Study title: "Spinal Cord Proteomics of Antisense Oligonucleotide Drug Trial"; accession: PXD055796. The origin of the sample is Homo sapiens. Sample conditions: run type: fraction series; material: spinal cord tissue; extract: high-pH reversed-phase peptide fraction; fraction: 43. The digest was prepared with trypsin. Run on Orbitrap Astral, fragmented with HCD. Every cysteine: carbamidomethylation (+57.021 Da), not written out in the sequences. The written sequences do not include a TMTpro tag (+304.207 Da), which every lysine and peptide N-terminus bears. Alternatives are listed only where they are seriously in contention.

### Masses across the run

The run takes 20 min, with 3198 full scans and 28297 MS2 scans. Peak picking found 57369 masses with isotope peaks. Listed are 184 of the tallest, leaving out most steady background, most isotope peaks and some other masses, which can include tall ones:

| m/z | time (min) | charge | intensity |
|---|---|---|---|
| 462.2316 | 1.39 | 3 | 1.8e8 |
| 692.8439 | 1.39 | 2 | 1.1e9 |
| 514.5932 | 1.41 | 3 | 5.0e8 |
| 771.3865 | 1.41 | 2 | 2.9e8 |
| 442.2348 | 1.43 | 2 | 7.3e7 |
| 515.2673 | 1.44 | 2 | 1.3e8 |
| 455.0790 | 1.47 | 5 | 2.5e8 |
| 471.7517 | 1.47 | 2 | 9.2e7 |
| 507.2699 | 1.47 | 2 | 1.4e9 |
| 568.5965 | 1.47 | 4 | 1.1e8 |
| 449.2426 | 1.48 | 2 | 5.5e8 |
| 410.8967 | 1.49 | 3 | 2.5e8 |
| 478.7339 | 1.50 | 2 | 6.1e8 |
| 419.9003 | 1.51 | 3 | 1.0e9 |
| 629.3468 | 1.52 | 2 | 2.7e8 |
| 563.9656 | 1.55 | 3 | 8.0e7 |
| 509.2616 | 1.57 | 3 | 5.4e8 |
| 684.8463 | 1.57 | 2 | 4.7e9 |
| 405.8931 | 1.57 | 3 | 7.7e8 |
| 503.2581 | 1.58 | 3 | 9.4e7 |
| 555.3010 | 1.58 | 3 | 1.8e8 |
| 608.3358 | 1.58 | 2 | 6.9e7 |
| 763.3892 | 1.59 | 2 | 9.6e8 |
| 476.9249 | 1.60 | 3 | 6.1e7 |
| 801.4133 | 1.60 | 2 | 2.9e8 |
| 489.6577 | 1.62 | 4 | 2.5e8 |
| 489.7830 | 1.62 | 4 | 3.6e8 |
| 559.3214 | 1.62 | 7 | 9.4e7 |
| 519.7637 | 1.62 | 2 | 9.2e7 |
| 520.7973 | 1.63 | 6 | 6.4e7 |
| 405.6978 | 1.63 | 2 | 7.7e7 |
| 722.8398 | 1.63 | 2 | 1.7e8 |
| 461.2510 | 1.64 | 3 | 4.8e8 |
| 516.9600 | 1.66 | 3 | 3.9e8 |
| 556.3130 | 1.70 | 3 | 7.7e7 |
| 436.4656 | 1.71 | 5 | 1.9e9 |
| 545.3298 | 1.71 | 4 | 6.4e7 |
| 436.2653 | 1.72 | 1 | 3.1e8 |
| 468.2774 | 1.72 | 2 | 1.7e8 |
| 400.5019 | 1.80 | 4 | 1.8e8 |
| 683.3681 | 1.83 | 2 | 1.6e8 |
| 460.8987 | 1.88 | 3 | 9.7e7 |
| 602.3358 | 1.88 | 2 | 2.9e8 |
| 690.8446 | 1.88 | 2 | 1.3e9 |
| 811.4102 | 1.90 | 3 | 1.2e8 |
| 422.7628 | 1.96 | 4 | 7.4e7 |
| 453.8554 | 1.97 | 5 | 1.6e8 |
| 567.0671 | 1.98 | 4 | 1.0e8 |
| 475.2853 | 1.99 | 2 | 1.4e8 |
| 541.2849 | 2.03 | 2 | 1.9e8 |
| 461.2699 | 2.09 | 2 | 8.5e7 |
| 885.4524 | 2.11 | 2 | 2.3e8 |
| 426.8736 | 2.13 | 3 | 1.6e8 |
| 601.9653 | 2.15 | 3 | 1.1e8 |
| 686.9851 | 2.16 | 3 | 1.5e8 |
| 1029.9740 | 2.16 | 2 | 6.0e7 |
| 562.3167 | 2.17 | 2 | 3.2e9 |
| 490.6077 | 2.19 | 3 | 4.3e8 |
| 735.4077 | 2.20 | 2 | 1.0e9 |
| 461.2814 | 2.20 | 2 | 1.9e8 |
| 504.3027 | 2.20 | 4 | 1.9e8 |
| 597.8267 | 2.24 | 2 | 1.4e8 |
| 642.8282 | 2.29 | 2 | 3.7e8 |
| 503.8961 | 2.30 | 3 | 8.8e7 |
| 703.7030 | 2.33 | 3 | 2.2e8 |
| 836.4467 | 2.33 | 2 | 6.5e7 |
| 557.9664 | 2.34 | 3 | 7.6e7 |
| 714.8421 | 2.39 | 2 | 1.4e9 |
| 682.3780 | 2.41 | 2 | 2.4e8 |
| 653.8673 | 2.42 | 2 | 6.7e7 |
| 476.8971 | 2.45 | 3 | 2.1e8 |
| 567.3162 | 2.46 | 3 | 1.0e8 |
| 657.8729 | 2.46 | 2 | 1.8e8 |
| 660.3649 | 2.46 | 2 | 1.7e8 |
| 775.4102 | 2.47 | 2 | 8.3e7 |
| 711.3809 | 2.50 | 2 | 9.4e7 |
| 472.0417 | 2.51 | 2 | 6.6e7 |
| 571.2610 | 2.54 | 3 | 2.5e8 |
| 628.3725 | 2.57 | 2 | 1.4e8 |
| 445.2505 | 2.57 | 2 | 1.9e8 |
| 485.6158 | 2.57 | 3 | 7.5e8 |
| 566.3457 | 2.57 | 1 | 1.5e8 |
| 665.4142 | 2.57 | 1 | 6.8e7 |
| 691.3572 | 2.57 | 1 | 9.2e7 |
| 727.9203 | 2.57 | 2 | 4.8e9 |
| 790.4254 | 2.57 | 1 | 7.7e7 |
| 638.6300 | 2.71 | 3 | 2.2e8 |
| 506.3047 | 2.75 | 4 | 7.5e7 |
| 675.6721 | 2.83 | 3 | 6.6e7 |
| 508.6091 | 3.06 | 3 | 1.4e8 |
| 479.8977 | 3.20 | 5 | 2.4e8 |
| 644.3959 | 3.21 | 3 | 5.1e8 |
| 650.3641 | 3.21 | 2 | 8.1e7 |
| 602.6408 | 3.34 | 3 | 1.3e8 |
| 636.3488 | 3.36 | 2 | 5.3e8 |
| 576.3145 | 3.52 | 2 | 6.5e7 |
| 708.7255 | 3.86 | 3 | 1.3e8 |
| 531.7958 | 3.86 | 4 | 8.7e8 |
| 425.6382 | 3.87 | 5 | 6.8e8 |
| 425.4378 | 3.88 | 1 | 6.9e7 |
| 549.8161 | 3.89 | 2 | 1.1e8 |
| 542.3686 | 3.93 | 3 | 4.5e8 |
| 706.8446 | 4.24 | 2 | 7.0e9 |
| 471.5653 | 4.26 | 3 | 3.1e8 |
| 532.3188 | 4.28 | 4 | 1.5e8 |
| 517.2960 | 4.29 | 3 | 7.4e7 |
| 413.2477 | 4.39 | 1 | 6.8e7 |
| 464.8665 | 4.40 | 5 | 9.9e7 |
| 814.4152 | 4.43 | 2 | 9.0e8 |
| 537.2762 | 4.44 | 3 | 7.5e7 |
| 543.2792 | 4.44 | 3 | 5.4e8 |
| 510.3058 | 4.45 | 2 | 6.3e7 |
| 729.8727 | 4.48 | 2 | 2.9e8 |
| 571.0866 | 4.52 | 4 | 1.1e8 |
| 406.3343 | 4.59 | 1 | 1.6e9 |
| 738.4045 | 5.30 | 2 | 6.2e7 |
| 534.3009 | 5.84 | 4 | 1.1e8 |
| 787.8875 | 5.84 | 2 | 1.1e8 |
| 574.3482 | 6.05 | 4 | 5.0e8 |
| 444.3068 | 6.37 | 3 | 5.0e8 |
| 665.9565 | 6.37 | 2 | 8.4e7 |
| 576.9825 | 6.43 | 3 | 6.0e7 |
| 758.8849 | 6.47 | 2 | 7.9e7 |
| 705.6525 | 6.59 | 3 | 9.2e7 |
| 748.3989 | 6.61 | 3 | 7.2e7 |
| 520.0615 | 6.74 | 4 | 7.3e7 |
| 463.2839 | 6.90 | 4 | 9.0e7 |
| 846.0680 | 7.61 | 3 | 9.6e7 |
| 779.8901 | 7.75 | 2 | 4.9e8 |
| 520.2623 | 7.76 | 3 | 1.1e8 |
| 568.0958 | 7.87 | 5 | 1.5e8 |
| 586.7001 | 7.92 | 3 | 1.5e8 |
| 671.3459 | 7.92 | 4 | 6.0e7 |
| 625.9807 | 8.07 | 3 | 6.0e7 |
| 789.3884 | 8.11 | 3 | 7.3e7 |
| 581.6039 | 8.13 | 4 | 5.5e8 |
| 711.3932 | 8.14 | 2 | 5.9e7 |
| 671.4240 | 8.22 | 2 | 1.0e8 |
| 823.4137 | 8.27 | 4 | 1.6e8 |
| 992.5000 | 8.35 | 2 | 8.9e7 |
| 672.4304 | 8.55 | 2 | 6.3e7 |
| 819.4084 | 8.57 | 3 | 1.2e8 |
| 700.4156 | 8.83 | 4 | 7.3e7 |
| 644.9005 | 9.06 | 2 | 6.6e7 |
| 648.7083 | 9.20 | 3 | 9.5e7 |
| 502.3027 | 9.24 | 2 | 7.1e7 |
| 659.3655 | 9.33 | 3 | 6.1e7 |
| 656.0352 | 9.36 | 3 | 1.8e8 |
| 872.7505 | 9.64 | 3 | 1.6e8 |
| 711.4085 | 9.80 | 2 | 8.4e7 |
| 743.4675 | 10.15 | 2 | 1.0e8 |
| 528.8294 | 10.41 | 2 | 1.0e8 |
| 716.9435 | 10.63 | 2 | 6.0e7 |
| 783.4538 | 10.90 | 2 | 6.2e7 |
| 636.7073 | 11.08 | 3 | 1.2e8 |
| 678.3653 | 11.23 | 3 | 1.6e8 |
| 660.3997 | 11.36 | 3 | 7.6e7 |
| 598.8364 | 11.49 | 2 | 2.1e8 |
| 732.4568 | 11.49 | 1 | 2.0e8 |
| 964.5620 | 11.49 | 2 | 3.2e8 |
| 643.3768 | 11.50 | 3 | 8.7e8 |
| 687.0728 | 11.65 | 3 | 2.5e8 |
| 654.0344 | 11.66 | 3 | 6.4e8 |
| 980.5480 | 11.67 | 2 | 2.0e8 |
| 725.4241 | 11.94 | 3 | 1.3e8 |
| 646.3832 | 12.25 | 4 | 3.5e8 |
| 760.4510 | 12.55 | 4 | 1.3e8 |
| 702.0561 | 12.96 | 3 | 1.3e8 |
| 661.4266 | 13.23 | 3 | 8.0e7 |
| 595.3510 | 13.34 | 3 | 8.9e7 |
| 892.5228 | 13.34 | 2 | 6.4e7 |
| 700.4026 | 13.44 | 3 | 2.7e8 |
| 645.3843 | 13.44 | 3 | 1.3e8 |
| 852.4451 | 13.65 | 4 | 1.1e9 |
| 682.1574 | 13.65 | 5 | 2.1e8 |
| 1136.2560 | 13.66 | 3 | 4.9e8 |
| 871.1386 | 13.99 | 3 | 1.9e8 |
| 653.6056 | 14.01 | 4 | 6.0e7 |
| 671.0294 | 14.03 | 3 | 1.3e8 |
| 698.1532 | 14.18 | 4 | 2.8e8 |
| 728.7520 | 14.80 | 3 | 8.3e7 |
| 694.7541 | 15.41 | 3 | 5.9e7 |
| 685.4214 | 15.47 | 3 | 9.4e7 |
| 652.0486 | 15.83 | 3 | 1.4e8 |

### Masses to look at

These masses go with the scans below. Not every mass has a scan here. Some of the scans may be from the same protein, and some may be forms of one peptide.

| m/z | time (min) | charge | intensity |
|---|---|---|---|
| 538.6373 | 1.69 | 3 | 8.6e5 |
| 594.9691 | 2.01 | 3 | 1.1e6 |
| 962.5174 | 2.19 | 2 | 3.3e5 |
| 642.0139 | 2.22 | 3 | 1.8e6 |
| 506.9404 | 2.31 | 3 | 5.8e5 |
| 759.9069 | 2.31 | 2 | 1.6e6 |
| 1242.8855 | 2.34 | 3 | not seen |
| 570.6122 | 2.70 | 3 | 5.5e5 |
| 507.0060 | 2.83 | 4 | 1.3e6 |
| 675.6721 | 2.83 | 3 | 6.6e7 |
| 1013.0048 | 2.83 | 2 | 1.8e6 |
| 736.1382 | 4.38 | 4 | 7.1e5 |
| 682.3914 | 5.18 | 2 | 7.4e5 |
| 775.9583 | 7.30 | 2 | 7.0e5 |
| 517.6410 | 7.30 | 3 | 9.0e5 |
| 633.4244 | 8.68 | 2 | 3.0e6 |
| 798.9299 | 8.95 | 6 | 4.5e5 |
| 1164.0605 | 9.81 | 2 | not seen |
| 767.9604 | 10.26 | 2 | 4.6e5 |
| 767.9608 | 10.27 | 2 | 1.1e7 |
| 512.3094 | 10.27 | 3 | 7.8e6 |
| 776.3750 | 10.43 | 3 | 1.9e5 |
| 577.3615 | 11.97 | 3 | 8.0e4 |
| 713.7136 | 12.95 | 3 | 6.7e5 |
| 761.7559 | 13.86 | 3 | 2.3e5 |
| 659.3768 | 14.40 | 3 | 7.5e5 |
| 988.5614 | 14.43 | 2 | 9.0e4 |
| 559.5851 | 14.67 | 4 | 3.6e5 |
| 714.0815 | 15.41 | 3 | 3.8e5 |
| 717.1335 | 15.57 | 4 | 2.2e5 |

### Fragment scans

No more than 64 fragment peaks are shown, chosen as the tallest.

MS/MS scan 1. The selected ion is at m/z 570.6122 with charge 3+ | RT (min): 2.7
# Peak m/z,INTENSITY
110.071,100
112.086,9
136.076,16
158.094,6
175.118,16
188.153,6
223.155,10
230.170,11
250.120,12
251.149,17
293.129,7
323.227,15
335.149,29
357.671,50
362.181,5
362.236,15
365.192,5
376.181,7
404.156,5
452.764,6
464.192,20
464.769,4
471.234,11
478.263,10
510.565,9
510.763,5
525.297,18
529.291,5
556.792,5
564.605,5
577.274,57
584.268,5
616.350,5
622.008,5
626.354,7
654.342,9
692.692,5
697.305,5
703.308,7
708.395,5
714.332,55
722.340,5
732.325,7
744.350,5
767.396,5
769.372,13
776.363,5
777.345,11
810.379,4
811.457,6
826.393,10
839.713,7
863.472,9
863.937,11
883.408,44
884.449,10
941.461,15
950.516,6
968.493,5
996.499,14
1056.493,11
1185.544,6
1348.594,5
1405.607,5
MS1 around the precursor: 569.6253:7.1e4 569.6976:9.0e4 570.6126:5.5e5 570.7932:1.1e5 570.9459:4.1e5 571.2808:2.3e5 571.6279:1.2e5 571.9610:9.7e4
Annotation:
m/z 110.07: immonium H
m/z 112.09: immonium R-NH3
m/z 136.08: immonium Y
m/z 158.09: y1-NH3
m/z 175.12: y1
m/z 223.16: int IH-CO
m/z 251.15: int IH
m/z 335.15: y2
m/z 357.67: y5^2+
m/z 362.24: b1
m/z 365.19: int GGIH
m/z 464.19: y3
m/z 471.23: y8^2+
m/z 525.30: b2
m/z 564.61: precursor-H2O^3+
m/z 577.27: y4
m/z 584.27: y10-H2O^2+
m/z 626.35: a3
m/z 654.34: b3
m/z 697.31: y5-NH3
m/z 714.33: y5
m/z 769.37: b4
m/z 810.38: y6-NH3
m/z 826.39: b5
m/z 883.41: b6
m/z 884.45: y7
m/z 941.46: y8
m/z 996.50: b7
m/z 1056.49: y9
m/z 1185.54: y10
m/z 1348.59: y11
Likeliest peptide: GYEDGGIHLECR, 0.99
From: Butyrophilin subfamily 3 member A3 (BTN3A3, O00478) (or a close relative)

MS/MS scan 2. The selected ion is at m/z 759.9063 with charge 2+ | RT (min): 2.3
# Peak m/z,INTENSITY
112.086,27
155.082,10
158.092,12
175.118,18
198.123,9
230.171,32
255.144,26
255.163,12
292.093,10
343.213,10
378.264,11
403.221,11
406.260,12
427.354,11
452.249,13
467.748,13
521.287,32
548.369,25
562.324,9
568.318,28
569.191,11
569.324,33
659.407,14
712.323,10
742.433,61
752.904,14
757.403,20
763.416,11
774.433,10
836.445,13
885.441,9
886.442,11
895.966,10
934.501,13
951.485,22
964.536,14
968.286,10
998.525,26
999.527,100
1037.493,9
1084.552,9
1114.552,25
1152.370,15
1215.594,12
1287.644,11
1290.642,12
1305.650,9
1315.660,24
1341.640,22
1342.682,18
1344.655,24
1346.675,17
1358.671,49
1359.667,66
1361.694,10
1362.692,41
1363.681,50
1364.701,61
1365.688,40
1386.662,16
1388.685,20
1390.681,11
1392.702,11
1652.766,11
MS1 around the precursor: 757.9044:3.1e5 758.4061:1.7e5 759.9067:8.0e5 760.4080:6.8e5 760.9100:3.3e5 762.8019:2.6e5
Annotation:
m/z 112.09: immonium R-NH3
m/z 158.09: y1-NH3
m/z 175.12: y1
m/z 255.14: y2-NH3
m/z 378.26: a1
m/z 406.26: b1
m/z 521.29: b2
m/z 568.32: y6
m/z 763.42: b4
m/z 885.44: y9
m/z 951.49: b6
m/z 998.53: y10
Likeliest peptide: TDLETSPGAAPR, 0.99
From: Capping protein, Arp2/3 and myosin-I linker protein 2 (CARMIL2, Q6F5E8)

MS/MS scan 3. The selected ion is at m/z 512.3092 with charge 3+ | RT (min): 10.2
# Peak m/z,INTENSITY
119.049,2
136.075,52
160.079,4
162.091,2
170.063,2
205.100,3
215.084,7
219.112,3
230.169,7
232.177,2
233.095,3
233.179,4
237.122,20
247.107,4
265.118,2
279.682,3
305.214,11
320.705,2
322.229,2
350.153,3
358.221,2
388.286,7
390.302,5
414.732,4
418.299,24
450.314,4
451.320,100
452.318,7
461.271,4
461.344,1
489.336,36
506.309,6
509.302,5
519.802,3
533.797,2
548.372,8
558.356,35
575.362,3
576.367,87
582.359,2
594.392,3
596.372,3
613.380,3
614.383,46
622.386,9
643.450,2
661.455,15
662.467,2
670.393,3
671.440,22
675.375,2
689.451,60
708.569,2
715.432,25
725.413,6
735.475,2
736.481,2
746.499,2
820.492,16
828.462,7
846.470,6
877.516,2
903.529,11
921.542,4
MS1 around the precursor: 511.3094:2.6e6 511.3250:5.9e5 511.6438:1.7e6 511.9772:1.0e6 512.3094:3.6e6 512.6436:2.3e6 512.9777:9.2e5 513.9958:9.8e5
Annotation:
m/z 136.08: immonium Y
m/z 205.10: int MT-CO
m/z 215.08: int MT-H2O
m/z 233.10: int MT
m/z 237.12: int TY-CO
m/z 247.11: int TY-H2O
m/z 265.12: int TY
m/z 305.21: tag ion
m/z 358.22: y3^2+
m/z 390.30: a1
m/z 414.73: y4-H2O^2+
m/z 418.30: b1
m/z 451.32: y1
m/z 461.34: a2
m/z 489.34: b2
m/z 506.31: precursor-H2O^3+
m/z 548.37: a3
m/z 558.36: b3-H2O
m/z 576.37: b3
m/z 596.37: y2-H2O
m/z 614.38: y2
m/z 661.46: a4
m/z 671.44: b4-H2O
m/z 689.45: b4
m/z 715.43: y3
m/z 820.49: b5
m/z 828.46: y4-H2O
m/z 846.47: y4
m/z 903.53: b6-H2O
m/z 921.54: b6
Likeliest peptide: LASLMTYK, 0.99
From: Glutamate dehydrogenase 1, mitochondrial (GLUD1, P00367) (or a close relative)

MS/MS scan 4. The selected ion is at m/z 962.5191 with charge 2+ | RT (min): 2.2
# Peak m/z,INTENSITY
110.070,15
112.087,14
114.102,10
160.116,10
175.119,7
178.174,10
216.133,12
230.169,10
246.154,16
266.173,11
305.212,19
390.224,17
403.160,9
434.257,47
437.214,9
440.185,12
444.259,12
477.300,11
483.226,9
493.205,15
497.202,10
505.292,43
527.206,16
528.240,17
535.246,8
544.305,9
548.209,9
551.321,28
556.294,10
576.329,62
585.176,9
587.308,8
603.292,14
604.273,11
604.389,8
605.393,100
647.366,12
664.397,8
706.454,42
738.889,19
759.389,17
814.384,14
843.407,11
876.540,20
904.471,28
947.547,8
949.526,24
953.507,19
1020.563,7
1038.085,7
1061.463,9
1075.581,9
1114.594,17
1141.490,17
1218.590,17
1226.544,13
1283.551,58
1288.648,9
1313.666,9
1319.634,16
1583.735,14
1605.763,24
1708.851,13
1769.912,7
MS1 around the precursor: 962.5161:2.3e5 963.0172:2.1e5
Annotation:
m/z 305.21: tag ion
m/z 434.26: b1
m/z 477.30: a2
m/z 505.29: b2
m/z 576.33: b3
m/z 605.39: y3
m/z 647.37: b4
m/z 904.47: b6
m/z 949.53: y7
m/z 953.51: precursor-H2O^2+
m/z 1020.56: y8
m/z 1218.59: b10
m/z 1319.63: b11
Likeliest peptide: EAAAQEAGADTPGK, 0.99
From: Isoform 2 of Formin-like protein 1 (FMNL1, O95466-2) (or a close relative)

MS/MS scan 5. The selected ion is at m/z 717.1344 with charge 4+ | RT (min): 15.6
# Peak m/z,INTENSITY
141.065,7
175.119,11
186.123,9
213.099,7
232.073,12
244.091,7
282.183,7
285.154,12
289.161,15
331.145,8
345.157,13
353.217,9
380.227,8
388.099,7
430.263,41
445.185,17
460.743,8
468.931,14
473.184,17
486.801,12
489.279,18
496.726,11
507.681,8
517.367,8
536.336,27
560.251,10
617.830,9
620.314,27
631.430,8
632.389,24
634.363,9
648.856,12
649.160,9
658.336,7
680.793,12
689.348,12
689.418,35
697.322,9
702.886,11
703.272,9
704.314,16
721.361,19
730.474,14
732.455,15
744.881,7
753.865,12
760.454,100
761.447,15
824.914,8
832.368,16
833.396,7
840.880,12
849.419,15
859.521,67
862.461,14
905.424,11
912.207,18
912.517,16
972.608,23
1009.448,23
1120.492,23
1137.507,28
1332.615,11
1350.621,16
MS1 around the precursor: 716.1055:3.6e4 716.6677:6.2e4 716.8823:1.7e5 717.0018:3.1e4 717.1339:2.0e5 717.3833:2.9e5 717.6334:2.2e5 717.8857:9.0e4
Annotation:
m/z 175.12: y1
m/z 232.07: int CA
m/z 244.09: int DGA
m/z 285.15: int GVQ
m/z 289.16: y2
m/z 331.15: int CAV
m/z 345.16: int LCA
m/z 445.19: int GVQC
m/z 489.28: y4
m/z 496.73: y8-NH3^2+
m/z 517.37: b2
m/z 560.25: y9-H2O^2+
m/z 620.31: y5
m/z 632.39: b3
m/z 689.42: b4
m/z 721.36: y6
m/z 732.46: a5
m/z 760.45: b5
m/z 832.37: y15-NH3^2+
m/z 840.88: y15^2+
m/z 849.42: y7
m/z 859.52: b6
m/z 972.61: b7
m/z 1009.45: y8
m/z 1120.49: y9-NH3
m/z 1137.51: y9
m/z 1332.62: y12-H2O
m/z 1350.62: y12
Likeliest peptide: VLDGAVLVLCAVGGVQCQTMTVNR picked at isotope +1, 0.99
From: Elongation factor G, mitochondrial (GFM1, Q96RP9)

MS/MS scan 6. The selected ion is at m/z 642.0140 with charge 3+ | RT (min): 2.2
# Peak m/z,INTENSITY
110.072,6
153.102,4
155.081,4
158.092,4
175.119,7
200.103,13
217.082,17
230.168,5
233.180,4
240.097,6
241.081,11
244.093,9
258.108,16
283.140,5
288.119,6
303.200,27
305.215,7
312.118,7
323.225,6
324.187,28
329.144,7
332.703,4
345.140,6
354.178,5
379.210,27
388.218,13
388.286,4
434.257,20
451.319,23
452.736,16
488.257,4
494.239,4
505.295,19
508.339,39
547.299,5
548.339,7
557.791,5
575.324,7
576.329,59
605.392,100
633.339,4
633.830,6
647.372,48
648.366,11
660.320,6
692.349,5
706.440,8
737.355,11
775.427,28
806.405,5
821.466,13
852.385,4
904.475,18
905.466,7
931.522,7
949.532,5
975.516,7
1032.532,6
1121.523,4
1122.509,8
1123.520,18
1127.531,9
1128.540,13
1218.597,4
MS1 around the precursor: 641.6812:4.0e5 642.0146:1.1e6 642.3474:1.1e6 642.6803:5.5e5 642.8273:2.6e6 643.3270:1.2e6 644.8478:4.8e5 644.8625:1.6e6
Same neutral mass as scan 4, at another charge and at about the same time. Shared peaks include that scan's b1, b2, b3, b4, b6, b10, y3 and y7.
Annotation:
m/z 155.08: int PG
m/z 200.10: int AQ
m/z 217.08: int DT
m/z 240.10: int QE-H2O
m/z 244.09: int GAD
m/z 258.11: int QE
m/z 288.12: int ADT
m/z 303.20: y3^2+
m/z 305.22: tag ion
m/z 329.14: int AQE
m/z 345.14: int GADT
m/z 434.26: b1
m/z 451.32: y1
m/z 505.30: b2
m/z 508.34: y2
m/z 548.34: a3
m/z 576.33: b3
m/z 605.39: y3
m/z 647.37: b4
m/z 706.44: y4
m/z 775.43: b5
m/z 821.47: y5
m/z 904.48: b6
m/z 931.52: y7-H2O
m/z 949.53: y7
m/z 975.52: b7
m/z 1032.53: b8
m/z 1218.60: b10
Likeliest peptide: EAAAQEAGADTPGK, 0.99
From: Isoform 2 of Formin-like protein 1 (FMNL1, O95466-2) (or a close relative)
Apparently also in the isolation window: QDGSVDFGR (2+, m/z 642.83): y1 175.12, y3 379.21, y4 494.24, b4 692.35, y7 737.36, y8 852.39

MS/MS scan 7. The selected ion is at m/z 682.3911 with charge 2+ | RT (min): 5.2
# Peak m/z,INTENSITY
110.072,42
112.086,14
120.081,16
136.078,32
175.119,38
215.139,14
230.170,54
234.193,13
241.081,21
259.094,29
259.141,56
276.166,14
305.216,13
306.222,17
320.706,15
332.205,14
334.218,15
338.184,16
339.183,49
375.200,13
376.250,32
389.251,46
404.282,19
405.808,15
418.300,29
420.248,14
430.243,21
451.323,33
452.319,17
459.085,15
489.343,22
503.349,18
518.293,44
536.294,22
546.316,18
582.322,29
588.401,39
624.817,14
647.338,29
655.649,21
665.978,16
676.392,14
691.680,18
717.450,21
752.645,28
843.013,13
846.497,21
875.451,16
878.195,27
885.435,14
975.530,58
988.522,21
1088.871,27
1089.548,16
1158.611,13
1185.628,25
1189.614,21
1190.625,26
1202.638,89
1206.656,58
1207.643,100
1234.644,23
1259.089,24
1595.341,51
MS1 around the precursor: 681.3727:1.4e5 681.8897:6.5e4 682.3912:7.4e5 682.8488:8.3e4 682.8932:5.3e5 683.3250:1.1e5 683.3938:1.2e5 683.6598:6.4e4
Annotation:
m/z 112.09: immonium R-NH3
m/z 175.12: y1
m/z 259.14: y2-NH3
m/z 276.17: y2
m/z 305.22: tag ion
m/z 376.25: b1
m/z 389.25: y3
m/z 489.34: b2
m/z 518.29: y4
m/z 588.40: b3
m/z 647.34: y5
m/z 717.45: b4
m/z 846.50: b5
m/z 875.45: y7
m/z 975.53: b6
m/z 988.52: y8
Likeliest peptide: ALVEEEITR, 0.99
From: Cyclin-G-associated kinase (GAK, O14976)

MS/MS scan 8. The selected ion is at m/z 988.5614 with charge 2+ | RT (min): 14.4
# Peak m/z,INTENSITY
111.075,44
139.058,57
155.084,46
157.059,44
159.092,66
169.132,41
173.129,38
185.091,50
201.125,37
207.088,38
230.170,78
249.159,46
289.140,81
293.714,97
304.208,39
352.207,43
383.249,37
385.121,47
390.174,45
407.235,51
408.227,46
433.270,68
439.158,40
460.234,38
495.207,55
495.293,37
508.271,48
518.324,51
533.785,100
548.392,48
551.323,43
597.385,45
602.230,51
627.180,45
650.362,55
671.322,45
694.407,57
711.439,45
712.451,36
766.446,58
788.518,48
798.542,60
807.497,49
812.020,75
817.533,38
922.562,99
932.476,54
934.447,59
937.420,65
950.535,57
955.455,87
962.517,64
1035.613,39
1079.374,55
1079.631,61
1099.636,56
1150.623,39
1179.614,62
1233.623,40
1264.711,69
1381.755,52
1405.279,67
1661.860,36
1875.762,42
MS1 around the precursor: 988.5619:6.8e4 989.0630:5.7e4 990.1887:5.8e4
Annotation:
m/z 694.41: b3
m/z 807.50: b4
m/z 922.56: y5
m/z 1264.71: b8
Likeliest peptide: FELLCSPLFNK, 0.90
From: Heat shock 70 kDa protein 14 (HSPA14, Q0VDF9)

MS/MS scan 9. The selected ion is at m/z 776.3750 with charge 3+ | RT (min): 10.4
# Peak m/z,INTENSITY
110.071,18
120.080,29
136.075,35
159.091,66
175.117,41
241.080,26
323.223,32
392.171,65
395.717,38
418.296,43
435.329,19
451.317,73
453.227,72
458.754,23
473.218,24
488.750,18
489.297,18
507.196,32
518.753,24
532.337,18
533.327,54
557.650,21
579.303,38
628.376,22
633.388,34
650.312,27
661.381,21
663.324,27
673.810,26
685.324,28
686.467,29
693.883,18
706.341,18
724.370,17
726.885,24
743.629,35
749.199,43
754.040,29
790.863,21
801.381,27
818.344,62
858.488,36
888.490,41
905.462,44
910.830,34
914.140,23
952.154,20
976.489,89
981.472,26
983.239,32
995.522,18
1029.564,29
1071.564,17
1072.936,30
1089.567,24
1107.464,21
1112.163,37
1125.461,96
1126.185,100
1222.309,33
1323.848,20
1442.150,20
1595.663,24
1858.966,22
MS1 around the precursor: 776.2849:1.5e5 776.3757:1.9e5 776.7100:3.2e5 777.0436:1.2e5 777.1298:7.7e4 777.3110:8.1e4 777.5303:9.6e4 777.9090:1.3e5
Annotation:
m/z 136.08: immonium Y
m/z 175.12: y1
m/z 392.17: y3
m/z 418.30: b1
m/z 507.20: y4
m/z 533.33: b2
m/z 633.39: a3
m/z 661.38: b3
m/z 818.34: y7
m/z 905.46: b5
m/z 976.49: b6
m/z 1071.56: b7-H2O
m/z 1089.57: b7
m/z 1107.46: y10-H2O
m/z 1125.46: y10
Likeliest peptide: LDQEDALLGSYPVDDGCR, 0.99
From: Tubulin-folding cofactor B (TBCB, Q99426)

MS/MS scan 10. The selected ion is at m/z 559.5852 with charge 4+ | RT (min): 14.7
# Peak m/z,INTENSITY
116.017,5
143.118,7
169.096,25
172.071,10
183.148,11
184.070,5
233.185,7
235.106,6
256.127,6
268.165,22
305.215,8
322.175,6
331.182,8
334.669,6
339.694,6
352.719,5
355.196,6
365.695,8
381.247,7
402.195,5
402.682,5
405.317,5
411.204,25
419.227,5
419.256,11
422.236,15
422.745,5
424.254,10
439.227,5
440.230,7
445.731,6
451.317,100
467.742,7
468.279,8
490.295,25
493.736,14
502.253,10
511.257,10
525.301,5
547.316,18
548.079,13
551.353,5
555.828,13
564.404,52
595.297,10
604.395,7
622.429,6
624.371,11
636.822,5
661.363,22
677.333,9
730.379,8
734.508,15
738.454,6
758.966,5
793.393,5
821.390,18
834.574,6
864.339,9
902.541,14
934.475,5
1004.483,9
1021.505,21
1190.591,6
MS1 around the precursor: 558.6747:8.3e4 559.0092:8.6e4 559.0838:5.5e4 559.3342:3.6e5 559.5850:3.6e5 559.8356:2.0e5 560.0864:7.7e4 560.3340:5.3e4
Annotation:
m/z 256.13: int SPA
m/z 268.17: int PAV
m/z 305.22: tag ion
m/z 355.20: int SPAV
m/z 381.25: int PAVI
m/z 419.26: b1
m/z 451.32: y1
m/z 490.30: b2
m/z 547.32: b3
m/z 564.40: y2
m/z 661.36: b4
m/z 734.51: y4
m/z 793.39: a5
m/z 821.39: b5
m/z 934.48: b6
m/z 1004.48: b7-NH3
m/z 1021.51: b7
Likeliest peptide: NAGNCLSPAVIVGLLK picked at isotope +1, 0.99
From: D-3-phosphoglycerate dehydrogenase (PHGDH, O43175)

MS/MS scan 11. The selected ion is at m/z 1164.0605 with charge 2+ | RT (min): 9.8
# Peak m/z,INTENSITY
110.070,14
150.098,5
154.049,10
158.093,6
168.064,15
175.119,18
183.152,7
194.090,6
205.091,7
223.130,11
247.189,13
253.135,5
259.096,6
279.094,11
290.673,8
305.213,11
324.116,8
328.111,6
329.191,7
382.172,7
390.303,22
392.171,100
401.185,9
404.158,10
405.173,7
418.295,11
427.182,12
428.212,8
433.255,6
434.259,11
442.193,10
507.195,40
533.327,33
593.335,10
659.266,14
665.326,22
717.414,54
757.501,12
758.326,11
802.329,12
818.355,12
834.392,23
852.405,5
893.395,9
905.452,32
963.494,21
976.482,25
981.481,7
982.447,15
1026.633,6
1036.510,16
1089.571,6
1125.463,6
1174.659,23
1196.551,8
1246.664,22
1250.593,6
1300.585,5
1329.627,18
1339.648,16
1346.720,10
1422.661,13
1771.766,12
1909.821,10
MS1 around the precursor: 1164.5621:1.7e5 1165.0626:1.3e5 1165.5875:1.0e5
Same neutral mass as scan 9, at another charge. Recurring here: that scan's b5, b6, b7, y1, y3, y4, y7 and y10.
Annotation:
m/z 158.09: y1-NH3
m/z 175.12: y1
m/z 305.21: tag ion
m/z 390.30: a1
m/z 392.17: y3
m/z 405.17: int GSYP
m/z 418.30: b1
m/z 427.18: int PVDD
m/z 507.20: y4
m/z 533.33: b2
m/z 818.36: y7
m/z 905.45: b5
m/z 976.48: b6
m/z 1089.57: b7
m/z 1125.46: y10
m/z 1346.72: b10
m/z 1422.66: y13
m/z 1909.82: y17
Likeliest peptide: LDQEDALLGSYPVDDGCR, 0.99
From: Tubulin-folding cofactor B (TBCB, Q99426)

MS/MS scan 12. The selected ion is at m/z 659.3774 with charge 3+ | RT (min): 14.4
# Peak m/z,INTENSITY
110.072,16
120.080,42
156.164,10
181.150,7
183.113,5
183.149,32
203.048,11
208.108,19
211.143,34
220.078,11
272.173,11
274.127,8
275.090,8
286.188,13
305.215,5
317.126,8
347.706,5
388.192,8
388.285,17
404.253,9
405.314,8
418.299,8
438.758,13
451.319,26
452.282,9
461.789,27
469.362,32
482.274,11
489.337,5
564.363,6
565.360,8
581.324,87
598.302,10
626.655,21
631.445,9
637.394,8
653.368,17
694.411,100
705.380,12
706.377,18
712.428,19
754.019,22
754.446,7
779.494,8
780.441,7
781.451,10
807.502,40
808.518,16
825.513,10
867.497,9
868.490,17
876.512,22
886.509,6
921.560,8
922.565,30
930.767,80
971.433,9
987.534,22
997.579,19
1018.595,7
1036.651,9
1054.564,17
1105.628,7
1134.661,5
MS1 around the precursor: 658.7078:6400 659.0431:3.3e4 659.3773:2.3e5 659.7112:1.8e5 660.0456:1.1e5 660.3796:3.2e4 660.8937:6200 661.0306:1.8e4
Same neutral mass as scan 8, in a different charge state and at about the same time. Shared peaks include that scan's b3, b4 and y5.
Annotation:
m/z 120.08: immonium F
m/z 305.22: tag ion
m/z 451.32: y1
m/z 452.28: b1
m/z 461.79: y5^2+
m/z 565.36: y2
m/z 581.32: b2
m/z 653.37: precursor-H2O^3+
m/z 694.41: b3
m/z 712.43: y3
m/z 779.49: a4
m/z 807.50: b4
m/z 825.51: y4
m/z 922.57: y5
m/z 1054.56: b6
Likeliest peptide: FELLCSPLFNK, 0.99
From: Heat shock 70 kDa protein 14 (HSPA14, Q0VDF9)

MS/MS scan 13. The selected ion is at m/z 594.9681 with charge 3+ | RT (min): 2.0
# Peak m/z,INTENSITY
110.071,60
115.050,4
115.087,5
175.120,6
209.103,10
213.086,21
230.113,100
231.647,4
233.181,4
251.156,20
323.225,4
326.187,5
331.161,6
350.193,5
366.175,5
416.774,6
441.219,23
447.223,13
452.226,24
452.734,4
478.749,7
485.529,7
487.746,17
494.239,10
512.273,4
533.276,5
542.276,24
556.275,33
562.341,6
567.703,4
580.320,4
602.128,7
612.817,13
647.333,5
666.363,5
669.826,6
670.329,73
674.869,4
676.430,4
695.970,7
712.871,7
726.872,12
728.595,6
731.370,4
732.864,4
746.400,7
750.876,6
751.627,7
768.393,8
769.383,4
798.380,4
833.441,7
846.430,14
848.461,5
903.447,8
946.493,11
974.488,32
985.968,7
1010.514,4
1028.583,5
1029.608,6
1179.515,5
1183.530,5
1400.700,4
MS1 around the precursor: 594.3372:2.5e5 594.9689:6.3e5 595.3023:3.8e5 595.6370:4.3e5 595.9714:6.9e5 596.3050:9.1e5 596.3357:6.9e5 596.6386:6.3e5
Annotation:
m/z 110.07: immonium H
m/z 115.05: y1-H2O
m/z 209.10: int AH
m/z 213.09: y2-NH3
m/z 230.11: y2
m/z 331.16: y3
m/z 350.19: b4-H2O^2+
m/z 366.18: int HLD
m/z 452.23: b6^2+
m/z 487.75: b7^2+
m/z 556.28: b8^2+
m/z 612.82: b9^2+
m/z 670.33: b10^2+
m/z 726.87: b11^2+
m/z 768.39: b12-H2O^2+
m/z 846.43: b5
m/z 903.45: b6
m/z 946.49: a7
m/z 974.49: b7
Likeliest peptide: SHTSEGAHLDITPN, 0.99
From: Protein NDRG1 (NDRG1, Q92597)

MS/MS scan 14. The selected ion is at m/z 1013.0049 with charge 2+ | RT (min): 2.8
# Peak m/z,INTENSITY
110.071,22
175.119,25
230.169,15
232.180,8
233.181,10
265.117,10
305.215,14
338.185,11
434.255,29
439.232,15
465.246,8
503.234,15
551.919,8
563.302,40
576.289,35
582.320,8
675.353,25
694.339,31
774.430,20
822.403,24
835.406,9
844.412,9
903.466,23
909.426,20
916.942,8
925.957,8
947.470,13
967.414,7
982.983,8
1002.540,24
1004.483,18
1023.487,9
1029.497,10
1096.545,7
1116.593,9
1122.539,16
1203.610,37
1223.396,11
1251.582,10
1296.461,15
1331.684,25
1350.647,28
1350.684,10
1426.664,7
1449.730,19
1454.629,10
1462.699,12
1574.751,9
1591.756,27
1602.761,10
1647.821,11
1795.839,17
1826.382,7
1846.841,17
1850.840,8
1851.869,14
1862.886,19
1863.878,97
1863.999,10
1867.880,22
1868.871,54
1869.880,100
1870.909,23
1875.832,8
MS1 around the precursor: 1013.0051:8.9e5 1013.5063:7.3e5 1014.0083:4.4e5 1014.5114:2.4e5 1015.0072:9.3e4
Annotation:
m/z 110.07: immonium H
m/z 175.12: y1
m/z 265.12: int TY
m/z 305.22: tag ion
m/z 338.19: y2
m/z 434.26: b1
m/z 439.23: y3
m/z 465.25: int EVVH
m/z 563.30: b2
m/z 576.29: y4
m/z 675.35: y5
m/z 694.34: b3
m/z 774.43: y6
m/z 822.40: b4
m/z 835.41: b12-H2O^2+
m/z 844.41: b12^2+
m/z 903.47: y7
m/z 909.43: b5
m/z 916.94: b13-H2O^2+
m/z 925.96: b13^2+
m/z 1002.54: y8
m/z 1004.48: precursor-NH3^2+
m/z 1023.49: b6
m/z 1116.59: y9
m/z 1122.54: b7
m/z 1203.61: y10
m/z 1251.58: b8
m/z 1331.68: y11
m/z 1350.65: b9
m/z 1449.73: b10
m/z 1462.70: y12
m/z 1574.75: y13-NH3
m/z 1591.76: y13
Likeliest peptide: EEMQSNVEVVHTYR, 0.99
From: Protein NDRG1 (NDRG1, Q92597)

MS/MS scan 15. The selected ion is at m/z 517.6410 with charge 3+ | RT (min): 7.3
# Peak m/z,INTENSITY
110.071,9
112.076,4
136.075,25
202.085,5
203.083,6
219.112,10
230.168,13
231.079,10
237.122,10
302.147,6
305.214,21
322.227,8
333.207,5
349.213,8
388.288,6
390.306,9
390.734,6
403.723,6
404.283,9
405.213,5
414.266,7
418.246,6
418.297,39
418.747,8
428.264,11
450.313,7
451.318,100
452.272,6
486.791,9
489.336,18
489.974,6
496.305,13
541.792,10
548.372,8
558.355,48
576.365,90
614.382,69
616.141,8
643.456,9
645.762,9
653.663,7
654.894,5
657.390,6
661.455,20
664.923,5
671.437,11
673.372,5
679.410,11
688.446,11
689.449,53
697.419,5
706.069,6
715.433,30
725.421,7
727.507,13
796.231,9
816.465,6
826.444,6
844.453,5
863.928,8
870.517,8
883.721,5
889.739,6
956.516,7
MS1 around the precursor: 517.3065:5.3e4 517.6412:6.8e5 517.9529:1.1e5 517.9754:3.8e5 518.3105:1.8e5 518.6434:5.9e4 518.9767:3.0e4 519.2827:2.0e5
Compared with scan 3, this peptide measures about 16.00 Da heavier. Recurring here: that scan's b1, b2, b3, b4, y1, y2 and y3.
Annotation:
m/z 136.08: immonium Y
m/z 305.21: tag ion
m/z 349.21: y3-H2O^2+
m/z 390.31: a1
m/z 418.30: b1
m/z 451.32: y1
m/z 489.34: b2
m/z 496.31: precursor-CH4SO^3+
m/z 548.37: a3
m/z 558.36: b3-H2O
m/z 576.37: b3
m/z 614.38: y2
m/z 661.46: a4
m/z 671.44: b4-H2O
m/z 689.45: b4
m/z 697.42: y3-H2O
m/z 715.43: y3
m/z 844.45: y4-H2O
Likeliest peptide: LASLM(ox)TYK, 0.99
From: Glutamate dehydrogenase 1, mitochondrial (GLUD1, P00367) (or a close relative)

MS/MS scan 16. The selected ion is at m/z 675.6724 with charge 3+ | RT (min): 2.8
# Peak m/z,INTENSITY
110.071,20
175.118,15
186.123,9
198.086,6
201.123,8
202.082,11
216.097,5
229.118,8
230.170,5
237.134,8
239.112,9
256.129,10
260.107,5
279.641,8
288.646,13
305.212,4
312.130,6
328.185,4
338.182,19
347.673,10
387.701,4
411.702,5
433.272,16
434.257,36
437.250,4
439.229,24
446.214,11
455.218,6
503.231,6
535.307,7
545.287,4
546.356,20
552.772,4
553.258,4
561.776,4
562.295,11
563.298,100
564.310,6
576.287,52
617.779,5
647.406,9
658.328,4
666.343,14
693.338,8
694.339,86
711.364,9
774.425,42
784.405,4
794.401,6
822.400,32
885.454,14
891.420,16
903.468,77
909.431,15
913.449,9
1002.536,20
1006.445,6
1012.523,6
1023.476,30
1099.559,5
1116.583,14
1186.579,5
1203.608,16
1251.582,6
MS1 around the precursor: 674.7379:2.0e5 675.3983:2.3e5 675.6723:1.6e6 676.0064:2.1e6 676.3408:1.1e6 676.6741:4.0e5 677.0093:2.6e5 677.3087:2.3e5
The same neutral mass as scan 14, at another charge and at about the same time. The peaks in common include that scan's y2, y3, y4, y6, y7, y8, y9 and y10.
Annotation:
m/z 110.07: immonium H
m/z 175.12: y1
m/z 198.09: int QS-H2O
m/z 201.12: int VE-CO
m/z 202.08: int SN
m/z 216.10: int QS
m/z 229.12: int VE
m/z 237.13: int VH
m/z 239.11: int HT
m/z 260.11: int MQ
m/z 279.64: y4-H2O^2+
m/z 288.65: y4^2+
m/z 305.21: tag ion
m/z 328.19: int VEV
m/z 338.18: y2
m/z 434.26: b1
m/z 437.25: int VVHT
m/z 439.23: y3
m/z 535.31: a2
m/z 545.29: b2-H2O
m/z 563.30: b2
m/z 576.29: y4
m/z 658.33: y5-NH3
m/z 666.34: y11^2+
m/z 694.34: b3
m/z 774.43: y6
m/z 794.40: a4
m/z 822.40: b4
m/z 885.45: y7-H2O
m/z 891.42: b5-H2O
m/z 903.47: y7
m/z 909.43: b5
m/z 1002.54: y8
m/z 1006.45: b6-NH3
m/z 1023.48: b6
m/z 1099.56: y9-NH3
m/z 1116.58: y9
m/z 1186.58: y10-NH3
m/z 1203.61: y10
m/z 1251.58: b8
Likeliest peptide: EEMQSNVEVVHTYR, 0.99
From: Protein NDRG1 (NDRG1, Q92597)

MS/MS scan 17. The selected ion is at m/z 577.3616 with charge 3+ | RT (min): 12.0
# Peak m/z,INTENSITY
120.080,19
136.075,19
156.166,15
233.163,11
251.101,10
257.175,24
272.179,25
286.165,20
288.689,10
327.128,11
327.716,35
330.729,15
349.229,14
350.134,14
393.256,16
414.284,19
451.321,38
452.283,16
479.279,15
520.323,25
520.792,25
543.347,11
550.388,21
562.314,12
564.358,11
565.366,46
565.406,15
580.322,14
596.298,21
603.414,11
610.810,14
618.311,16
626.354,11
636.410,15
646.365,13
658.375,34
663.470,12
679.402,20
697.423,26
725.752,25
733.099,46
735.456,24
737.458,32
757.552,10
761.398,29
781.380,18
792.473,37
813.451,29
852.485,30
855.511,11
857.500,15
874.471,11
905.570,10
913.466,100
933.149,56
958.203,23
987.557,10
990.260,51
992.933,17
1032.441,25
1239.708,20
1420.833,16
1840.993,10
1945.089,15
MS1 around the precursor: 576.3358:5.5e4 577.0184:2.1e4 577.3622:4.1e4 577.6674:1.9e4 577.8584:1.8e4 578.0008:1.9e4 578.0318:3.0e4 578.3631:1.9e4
Annotation:
m/z 120.08: immonium F
m/z 451.32: y1
m/z 562.31: b3-H2O
m/z 565.37: y2
m/z 580.32: b3
m/z 679.40: b4
m/z 792.47: b5
m/z 905.57: b6
Likeliest peptide: STSVILFLNK, 0.90
From: Guanine nucleotide-binding protein subunit alpha-15 (GNA15, P30679)

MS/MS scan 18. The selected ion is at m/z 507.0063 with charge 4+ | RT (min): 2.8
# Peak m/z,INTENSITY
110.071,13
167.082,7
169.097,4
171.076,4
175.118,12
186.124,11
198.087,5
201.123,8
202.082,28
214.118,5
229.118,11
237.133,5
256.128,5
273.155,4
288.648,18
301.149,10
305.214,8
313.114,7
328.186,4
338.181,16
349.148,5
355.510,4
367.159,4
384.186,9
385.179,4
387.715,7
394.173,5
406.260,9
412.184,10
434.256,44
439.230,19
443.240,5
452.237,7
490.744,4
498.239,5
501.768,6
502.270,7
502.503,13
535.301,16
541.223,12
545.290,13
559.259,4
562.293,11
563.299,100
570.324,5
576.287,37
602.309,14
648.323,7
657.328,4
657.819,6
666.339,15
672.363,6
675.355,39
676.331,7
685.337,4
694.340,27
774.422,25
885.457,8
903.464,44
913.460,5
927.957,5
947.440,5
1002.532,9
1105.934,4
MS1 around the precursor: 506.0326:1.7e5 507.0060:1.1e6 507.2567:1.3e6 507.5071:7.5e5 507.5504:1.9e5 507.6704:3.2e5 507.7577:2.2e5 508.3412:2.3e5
Same neutral mass as scan 16, at another charge and at about the same time. Shared peaks include scan 16's y2, y3, y4, y4^2+, y6, y7, y8 and y11^2+.
Annotation:
m/z 110.07: immonium H
m/z 175.12: y1
m/z 186.12: int NV-CO
m/z 201.12: int VE-CO
m/z 202.08: int SN
m/z 214.12: int NV
m/z 229.12: int VE
m/z 237.13: int VH
m/z 288.65: y4^2+
m/z 301.15: int SNV
m/z 305.21: tag ion
m/z 328.19: int VEV
m/z 338.18: y2
m/z 387.72: y6^2+
m/z 406.26: a1
m/z 434.26: b1
m/z 439.23: y3
m/z 452.24: y7^2+
m/z 501.77: y8^2+
m/z 502.27: y8^2+ iso1
m/z 502.50: precursor-H2O^4+
m/z 535.30: a2
m/z 545.29: b2-H2O
m/z 559.26: y4-NH3
m/z 563.30: b2
m/z 576.29: y4
m/z 602.31: y10^2+
m/z 657.33: y11-H2O^2+
m/z 657.82: y11-NH3^2+
m/z 666.34: y11^2+
m/z 675.36: y5
m/z 676.33: b3-H2O
m/z 694.34: b3
m/z 774.42: y6
m/z 885.46: y7-H2O
m/z 903.46: y7
m/z 1002.53: y8
Likeliest peptide: EEMQSNVEVVHTYR, 0.99
From: Protein NDRG1 (NDRG1, Q92597)

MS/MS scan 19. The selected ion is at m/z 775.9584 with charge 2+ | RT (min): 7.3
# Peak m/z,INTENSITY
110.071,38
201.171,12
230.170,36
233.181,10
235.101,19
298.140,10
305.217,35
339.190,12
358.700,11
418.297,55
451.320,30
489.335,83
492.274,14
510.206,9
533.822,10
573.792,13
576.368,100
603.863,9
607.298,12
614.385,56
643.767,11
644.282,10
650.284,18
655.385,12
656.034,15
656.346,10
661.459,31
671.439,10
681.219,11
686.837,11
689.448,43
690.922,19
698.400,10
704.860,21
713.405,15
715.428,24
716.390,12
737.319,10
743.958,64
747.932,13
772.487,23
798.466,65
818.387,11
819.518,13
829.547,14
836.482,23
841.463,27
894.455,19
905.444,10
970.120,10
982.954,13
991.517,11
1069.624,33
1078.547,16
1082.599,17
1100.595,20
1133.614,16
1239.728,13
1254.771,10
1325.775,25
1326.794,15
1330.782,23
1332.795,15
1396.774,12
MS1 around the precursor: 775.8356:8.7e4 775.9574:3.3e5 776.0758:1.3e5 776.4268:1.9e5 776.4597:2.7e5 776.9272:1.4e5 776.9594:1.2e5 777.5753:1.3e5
The same neutral mass as scan 15, at another charge and at about the same time. Recurring here: that scan's b1, b2, b3, b4, y1, y2 and y3.
Annotation:
m/z 418.30: b1
m/z 451.32: y1
m/z 489.34: b2
m/z 576.37: b3
m/z 614.39: y2
m/z 661.46: a4
m/z 671.44: b4-H2O
m/z 689.45: b4
m/z 698.40: y3-NH3
m/z 715.43: y3
m/z 743.96: precursor-CH4SO^2+
m/z 772.49: b5-CH4SO
m/z 798.47: y4-CH4SO
m/z 836.48: b5
m/z 1069.62: y7-CH4SO
m/z 1082.60: b7-H2O
m/z 1100.60: b7
m/z 1133.61: y7
Likeliest peptide: LASLM(ox)TYK, 0.99
From: Glutamate dehydrogenase 1, mitochondrial (GLUD1, P00367) (or a close relative)

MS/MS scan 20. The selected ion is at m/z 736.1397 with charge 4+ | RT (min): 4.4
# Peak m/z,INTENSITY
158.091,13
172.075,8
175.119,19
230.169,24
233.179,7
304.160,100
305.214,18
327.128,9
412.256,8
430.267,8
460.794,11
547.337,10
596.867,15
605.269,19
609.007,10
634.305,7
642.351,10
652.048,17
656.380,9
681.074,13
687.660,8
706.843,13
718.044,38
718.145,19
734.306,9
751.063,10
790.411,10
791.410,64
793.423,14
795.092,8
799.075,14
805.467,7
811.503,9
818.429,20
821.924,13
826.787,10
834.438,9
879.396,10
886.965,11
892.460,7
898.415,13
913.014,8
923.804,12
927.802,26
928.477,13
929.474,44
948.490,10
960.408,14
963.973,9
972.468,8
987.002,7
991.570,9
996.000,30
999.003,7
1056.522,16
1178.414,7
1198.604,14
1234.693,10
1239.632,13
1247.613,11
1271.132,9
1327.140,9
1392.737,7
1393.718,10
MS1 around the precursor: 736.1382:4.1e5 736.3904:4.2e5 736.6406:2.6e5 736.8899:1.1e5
Annotation:
m/z 158.09: y1-NH3
m/z 175.12: y1
m/z 304.16: y2
m/z 305.21: tag ion
m/z 327.13: int DPN
m/z 547.34: b2
m/z 605.27: y4
m/z 609.01: y9^3+
m/z 734.31: y5
m/z 791.41: b4
m/z 799.08: y14^3+
m/z 913.01: y9^2+
m/z 960.41: y7
m/z 991.57: b9^2+
Likeliest peptide: EIEDPNDKKPEEWDER, 0.99
From: Calmegin (CLGN, O14967)

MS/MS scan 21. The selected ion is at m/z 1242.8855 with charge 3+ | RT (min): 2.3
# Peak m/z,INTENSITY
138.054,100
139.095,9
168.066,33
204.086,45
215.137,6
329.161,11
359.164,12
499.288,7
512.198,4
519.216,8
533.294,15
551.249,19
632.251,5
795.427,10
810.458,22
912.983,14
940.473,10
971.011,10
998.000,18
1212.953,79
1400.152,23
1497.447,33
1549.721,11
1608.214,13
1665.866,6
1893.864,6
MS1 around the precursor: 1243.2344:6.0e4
Annotation: none made
Likeliest peptide: no confident match

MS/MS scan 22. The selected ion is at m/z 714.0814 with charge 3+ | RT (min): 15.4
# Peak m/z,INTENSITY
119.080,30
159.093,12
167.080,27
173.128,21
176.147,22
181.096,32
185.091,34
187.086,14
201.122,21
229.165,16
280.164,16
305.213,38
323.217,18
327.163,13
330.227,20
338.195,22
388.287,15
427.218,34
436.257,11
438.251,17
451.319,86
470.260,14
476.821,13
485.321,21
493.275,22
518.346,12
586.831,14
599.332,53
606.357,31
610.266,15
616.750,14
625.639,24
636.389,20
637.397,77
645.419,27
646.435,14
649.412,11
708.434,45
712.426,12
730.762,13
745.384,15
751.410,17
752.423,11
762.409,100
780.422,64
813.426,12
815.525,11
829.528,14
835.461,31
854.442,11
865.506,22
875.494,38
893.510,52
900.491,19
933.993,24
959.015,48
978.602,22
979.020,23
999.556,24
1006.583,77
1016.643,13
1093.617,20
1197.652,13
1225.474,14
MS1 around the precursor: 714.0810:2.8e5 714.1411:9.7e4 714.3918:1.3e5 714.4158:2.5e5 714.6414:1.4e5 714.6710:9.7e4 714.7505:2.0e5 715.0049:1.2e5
Annotation:
m/z 159.09: immonium W
m/z 305.21: tag ion
m/z 427.22: int PSLE
m/z 436.26: b1
m/z 451.32: y1
m/z 493.28: b2
m/z 606.36: b3
m/z 637.40: y2
m/z 708.43: y3
m/z 752.42: a5
m/z 762.41: b5-H2O
m/z 780.42: b5
m/z 865.51: a6
m/z 875.49: b6-H2O
m/z 893.51: b6
m/z 1006.58: b7
Likeliest peptide: MGISSLLPSLEAWK, 0.99
From: D-3-phosphoglycerate dehydrogenase (PHGDH, O43175)

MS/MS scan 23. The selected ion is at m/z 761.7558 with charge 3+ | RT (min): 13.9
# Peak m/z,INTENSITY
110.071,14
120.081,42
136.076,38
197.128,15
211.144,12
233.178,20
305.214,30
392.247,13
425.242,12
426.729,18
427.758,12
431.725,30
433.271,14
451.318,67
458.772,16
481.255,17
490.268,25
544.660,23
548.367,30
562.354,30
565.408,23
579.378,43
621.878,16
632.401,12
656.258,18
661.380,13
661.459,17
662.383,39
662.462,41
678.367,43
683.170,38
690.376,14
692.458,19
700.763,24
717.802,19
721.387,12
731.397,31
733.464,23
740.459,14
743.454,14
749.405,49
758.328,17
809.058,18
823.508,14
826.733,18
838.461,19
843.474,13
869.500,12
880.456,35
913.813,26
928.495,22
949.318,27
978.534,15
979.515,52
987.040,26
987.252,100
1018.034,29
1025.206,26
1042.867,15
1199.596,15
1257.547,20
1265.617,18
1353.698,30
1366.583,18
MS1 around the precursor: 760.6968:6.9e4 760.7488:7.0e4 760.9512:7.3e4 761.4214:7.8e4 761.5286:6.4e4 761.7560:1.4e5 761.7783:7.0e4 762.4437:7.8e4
Annotation:
m/z 120.08: immonium F
m/z 136.08: immonium Y
m/z 305.21: tag ion
m/z 433.27: b1
m/z 451.32: y1
m/z 562.35: y2-NH3
m/z 579.38: y2
m/z 692.46: y3
m/z 731.40: b5-H2O
m/z 749.41: b5
m/z 823.51: y4
m/z 880.46: b6
m/z 979.52: b7
m/z 1199.60: b9
Likeliest peptide: QASGTMVYGLFMLQK picked at isotope +1, 0.99
From: Myeloid cell nuclear differentiation antigen (MNDA, P41218)

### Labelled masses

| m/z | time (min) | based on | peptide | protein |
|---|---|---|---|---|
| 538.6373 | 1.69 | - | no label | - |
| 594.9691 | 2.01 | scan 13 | SHTSEGAHLDITPN | NDRG1 |
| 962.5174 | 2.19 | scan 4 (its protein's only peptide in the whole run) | EAAAQEAGADTPGK | FMNL1 (or a close relative) (rests on one peptide) |
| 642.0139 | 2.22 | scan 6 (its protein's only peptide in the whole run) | EAAAQEAGADTPGK | FMNL1 (or a close relative) (rests on one peptide) |
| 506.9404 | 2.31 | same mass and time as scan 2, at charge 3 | TDLETSPGAAPR | CARMIL2 |
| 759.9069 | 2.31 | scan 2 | TDLETSPGAAPR | CARMIL2 |
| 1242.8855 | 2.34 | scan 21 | no label | - |
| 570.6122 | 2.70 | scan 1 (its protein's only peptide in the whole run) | GYEDGGIHLECR | BTN3A3 (or a close relative) (rests on one peptide) |
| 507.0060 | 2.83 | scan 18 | EEMQSNVEVVHTYR | NDRG1 |
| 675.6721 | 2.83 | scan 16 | EEMQSNVEVVHTYR | NDRG1 |
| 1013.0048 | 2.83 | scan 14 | EEMQSNVEVVHTYR | NDRG1 |
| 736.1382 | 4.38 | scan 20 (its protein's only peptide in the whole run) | EIEDPNDKKPEEWDER | CLGN (rests on one peptide) |
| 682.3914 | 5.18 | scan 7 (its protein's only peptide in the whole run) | ALVEEEITR | GAK (rests on one peptide) |
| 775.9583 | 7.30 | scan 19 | LASLM(ox)TYK | GLUD1 (or a close relative) |
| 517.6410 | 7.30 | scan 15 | LASLM(ox)TYK | GLUD1 (or a close relative) |
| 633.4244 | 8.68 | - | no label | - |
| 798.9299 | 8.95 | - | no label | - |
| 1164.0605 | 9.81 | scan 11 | LDQEDALLGSYPVDDGCR | TBCB |
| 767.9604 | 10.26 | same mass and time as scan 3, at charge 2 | LASLMTYK | GLUD1 (or a close relative) |
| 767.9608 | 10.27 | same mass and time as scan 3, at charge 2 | LASLMTYK | GLUD1 (or a close relative) |
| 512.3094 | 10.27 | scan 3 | LASLMTYK | GLUD1 (or a close relative) |
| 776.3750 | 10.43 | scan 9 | LDQEDALLGSYPVDDGCR | TBCB |
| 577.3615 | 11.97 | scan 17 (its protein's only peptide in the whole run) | STSVILFLNK | GNA15 (rests on one peptide) |
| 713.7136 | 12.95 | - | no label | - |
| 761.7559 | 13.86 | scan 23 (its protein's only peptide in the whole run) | QASGTMVYGLFMLQK picked at isotope +1 | MNDA (rests on one peptide) |
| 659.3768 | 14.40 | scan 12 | FELLCSPLFNK | HSPA14 |
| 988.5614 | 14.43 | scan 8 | FELLCSPLFNK | HSPA14 |
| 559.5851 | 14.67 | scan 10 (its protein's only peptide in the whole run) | NAGNCLSPAVIVGLLK picked at isotope +1 | PHGDH (rests on one peptide) |
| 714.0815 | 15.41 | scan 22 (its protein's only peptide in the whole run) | MGISSLLPSLEAWK | PHGDH (rests on one peptide) |
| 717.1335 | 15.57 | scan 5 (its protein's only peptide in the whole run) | VLDGAVLVLCAVGGVQCQTMTVNR picked at isotope +1 | GFM1 (rests on one peptide) |

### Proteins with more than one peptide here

- Scans 10 and 22: 2 peptides of D-3-phosphoglycerate dehydrogenase (PHGDH, O43175). These scans cover residues 365-380 and 509-522 of its 533 residues.
- Scans 13, 14, 16 and 18: 2 peptides of Protein NDRG1 (NDRG1, Q92597). These scans cover residues 199-212 and 364-377 of its 394 residues.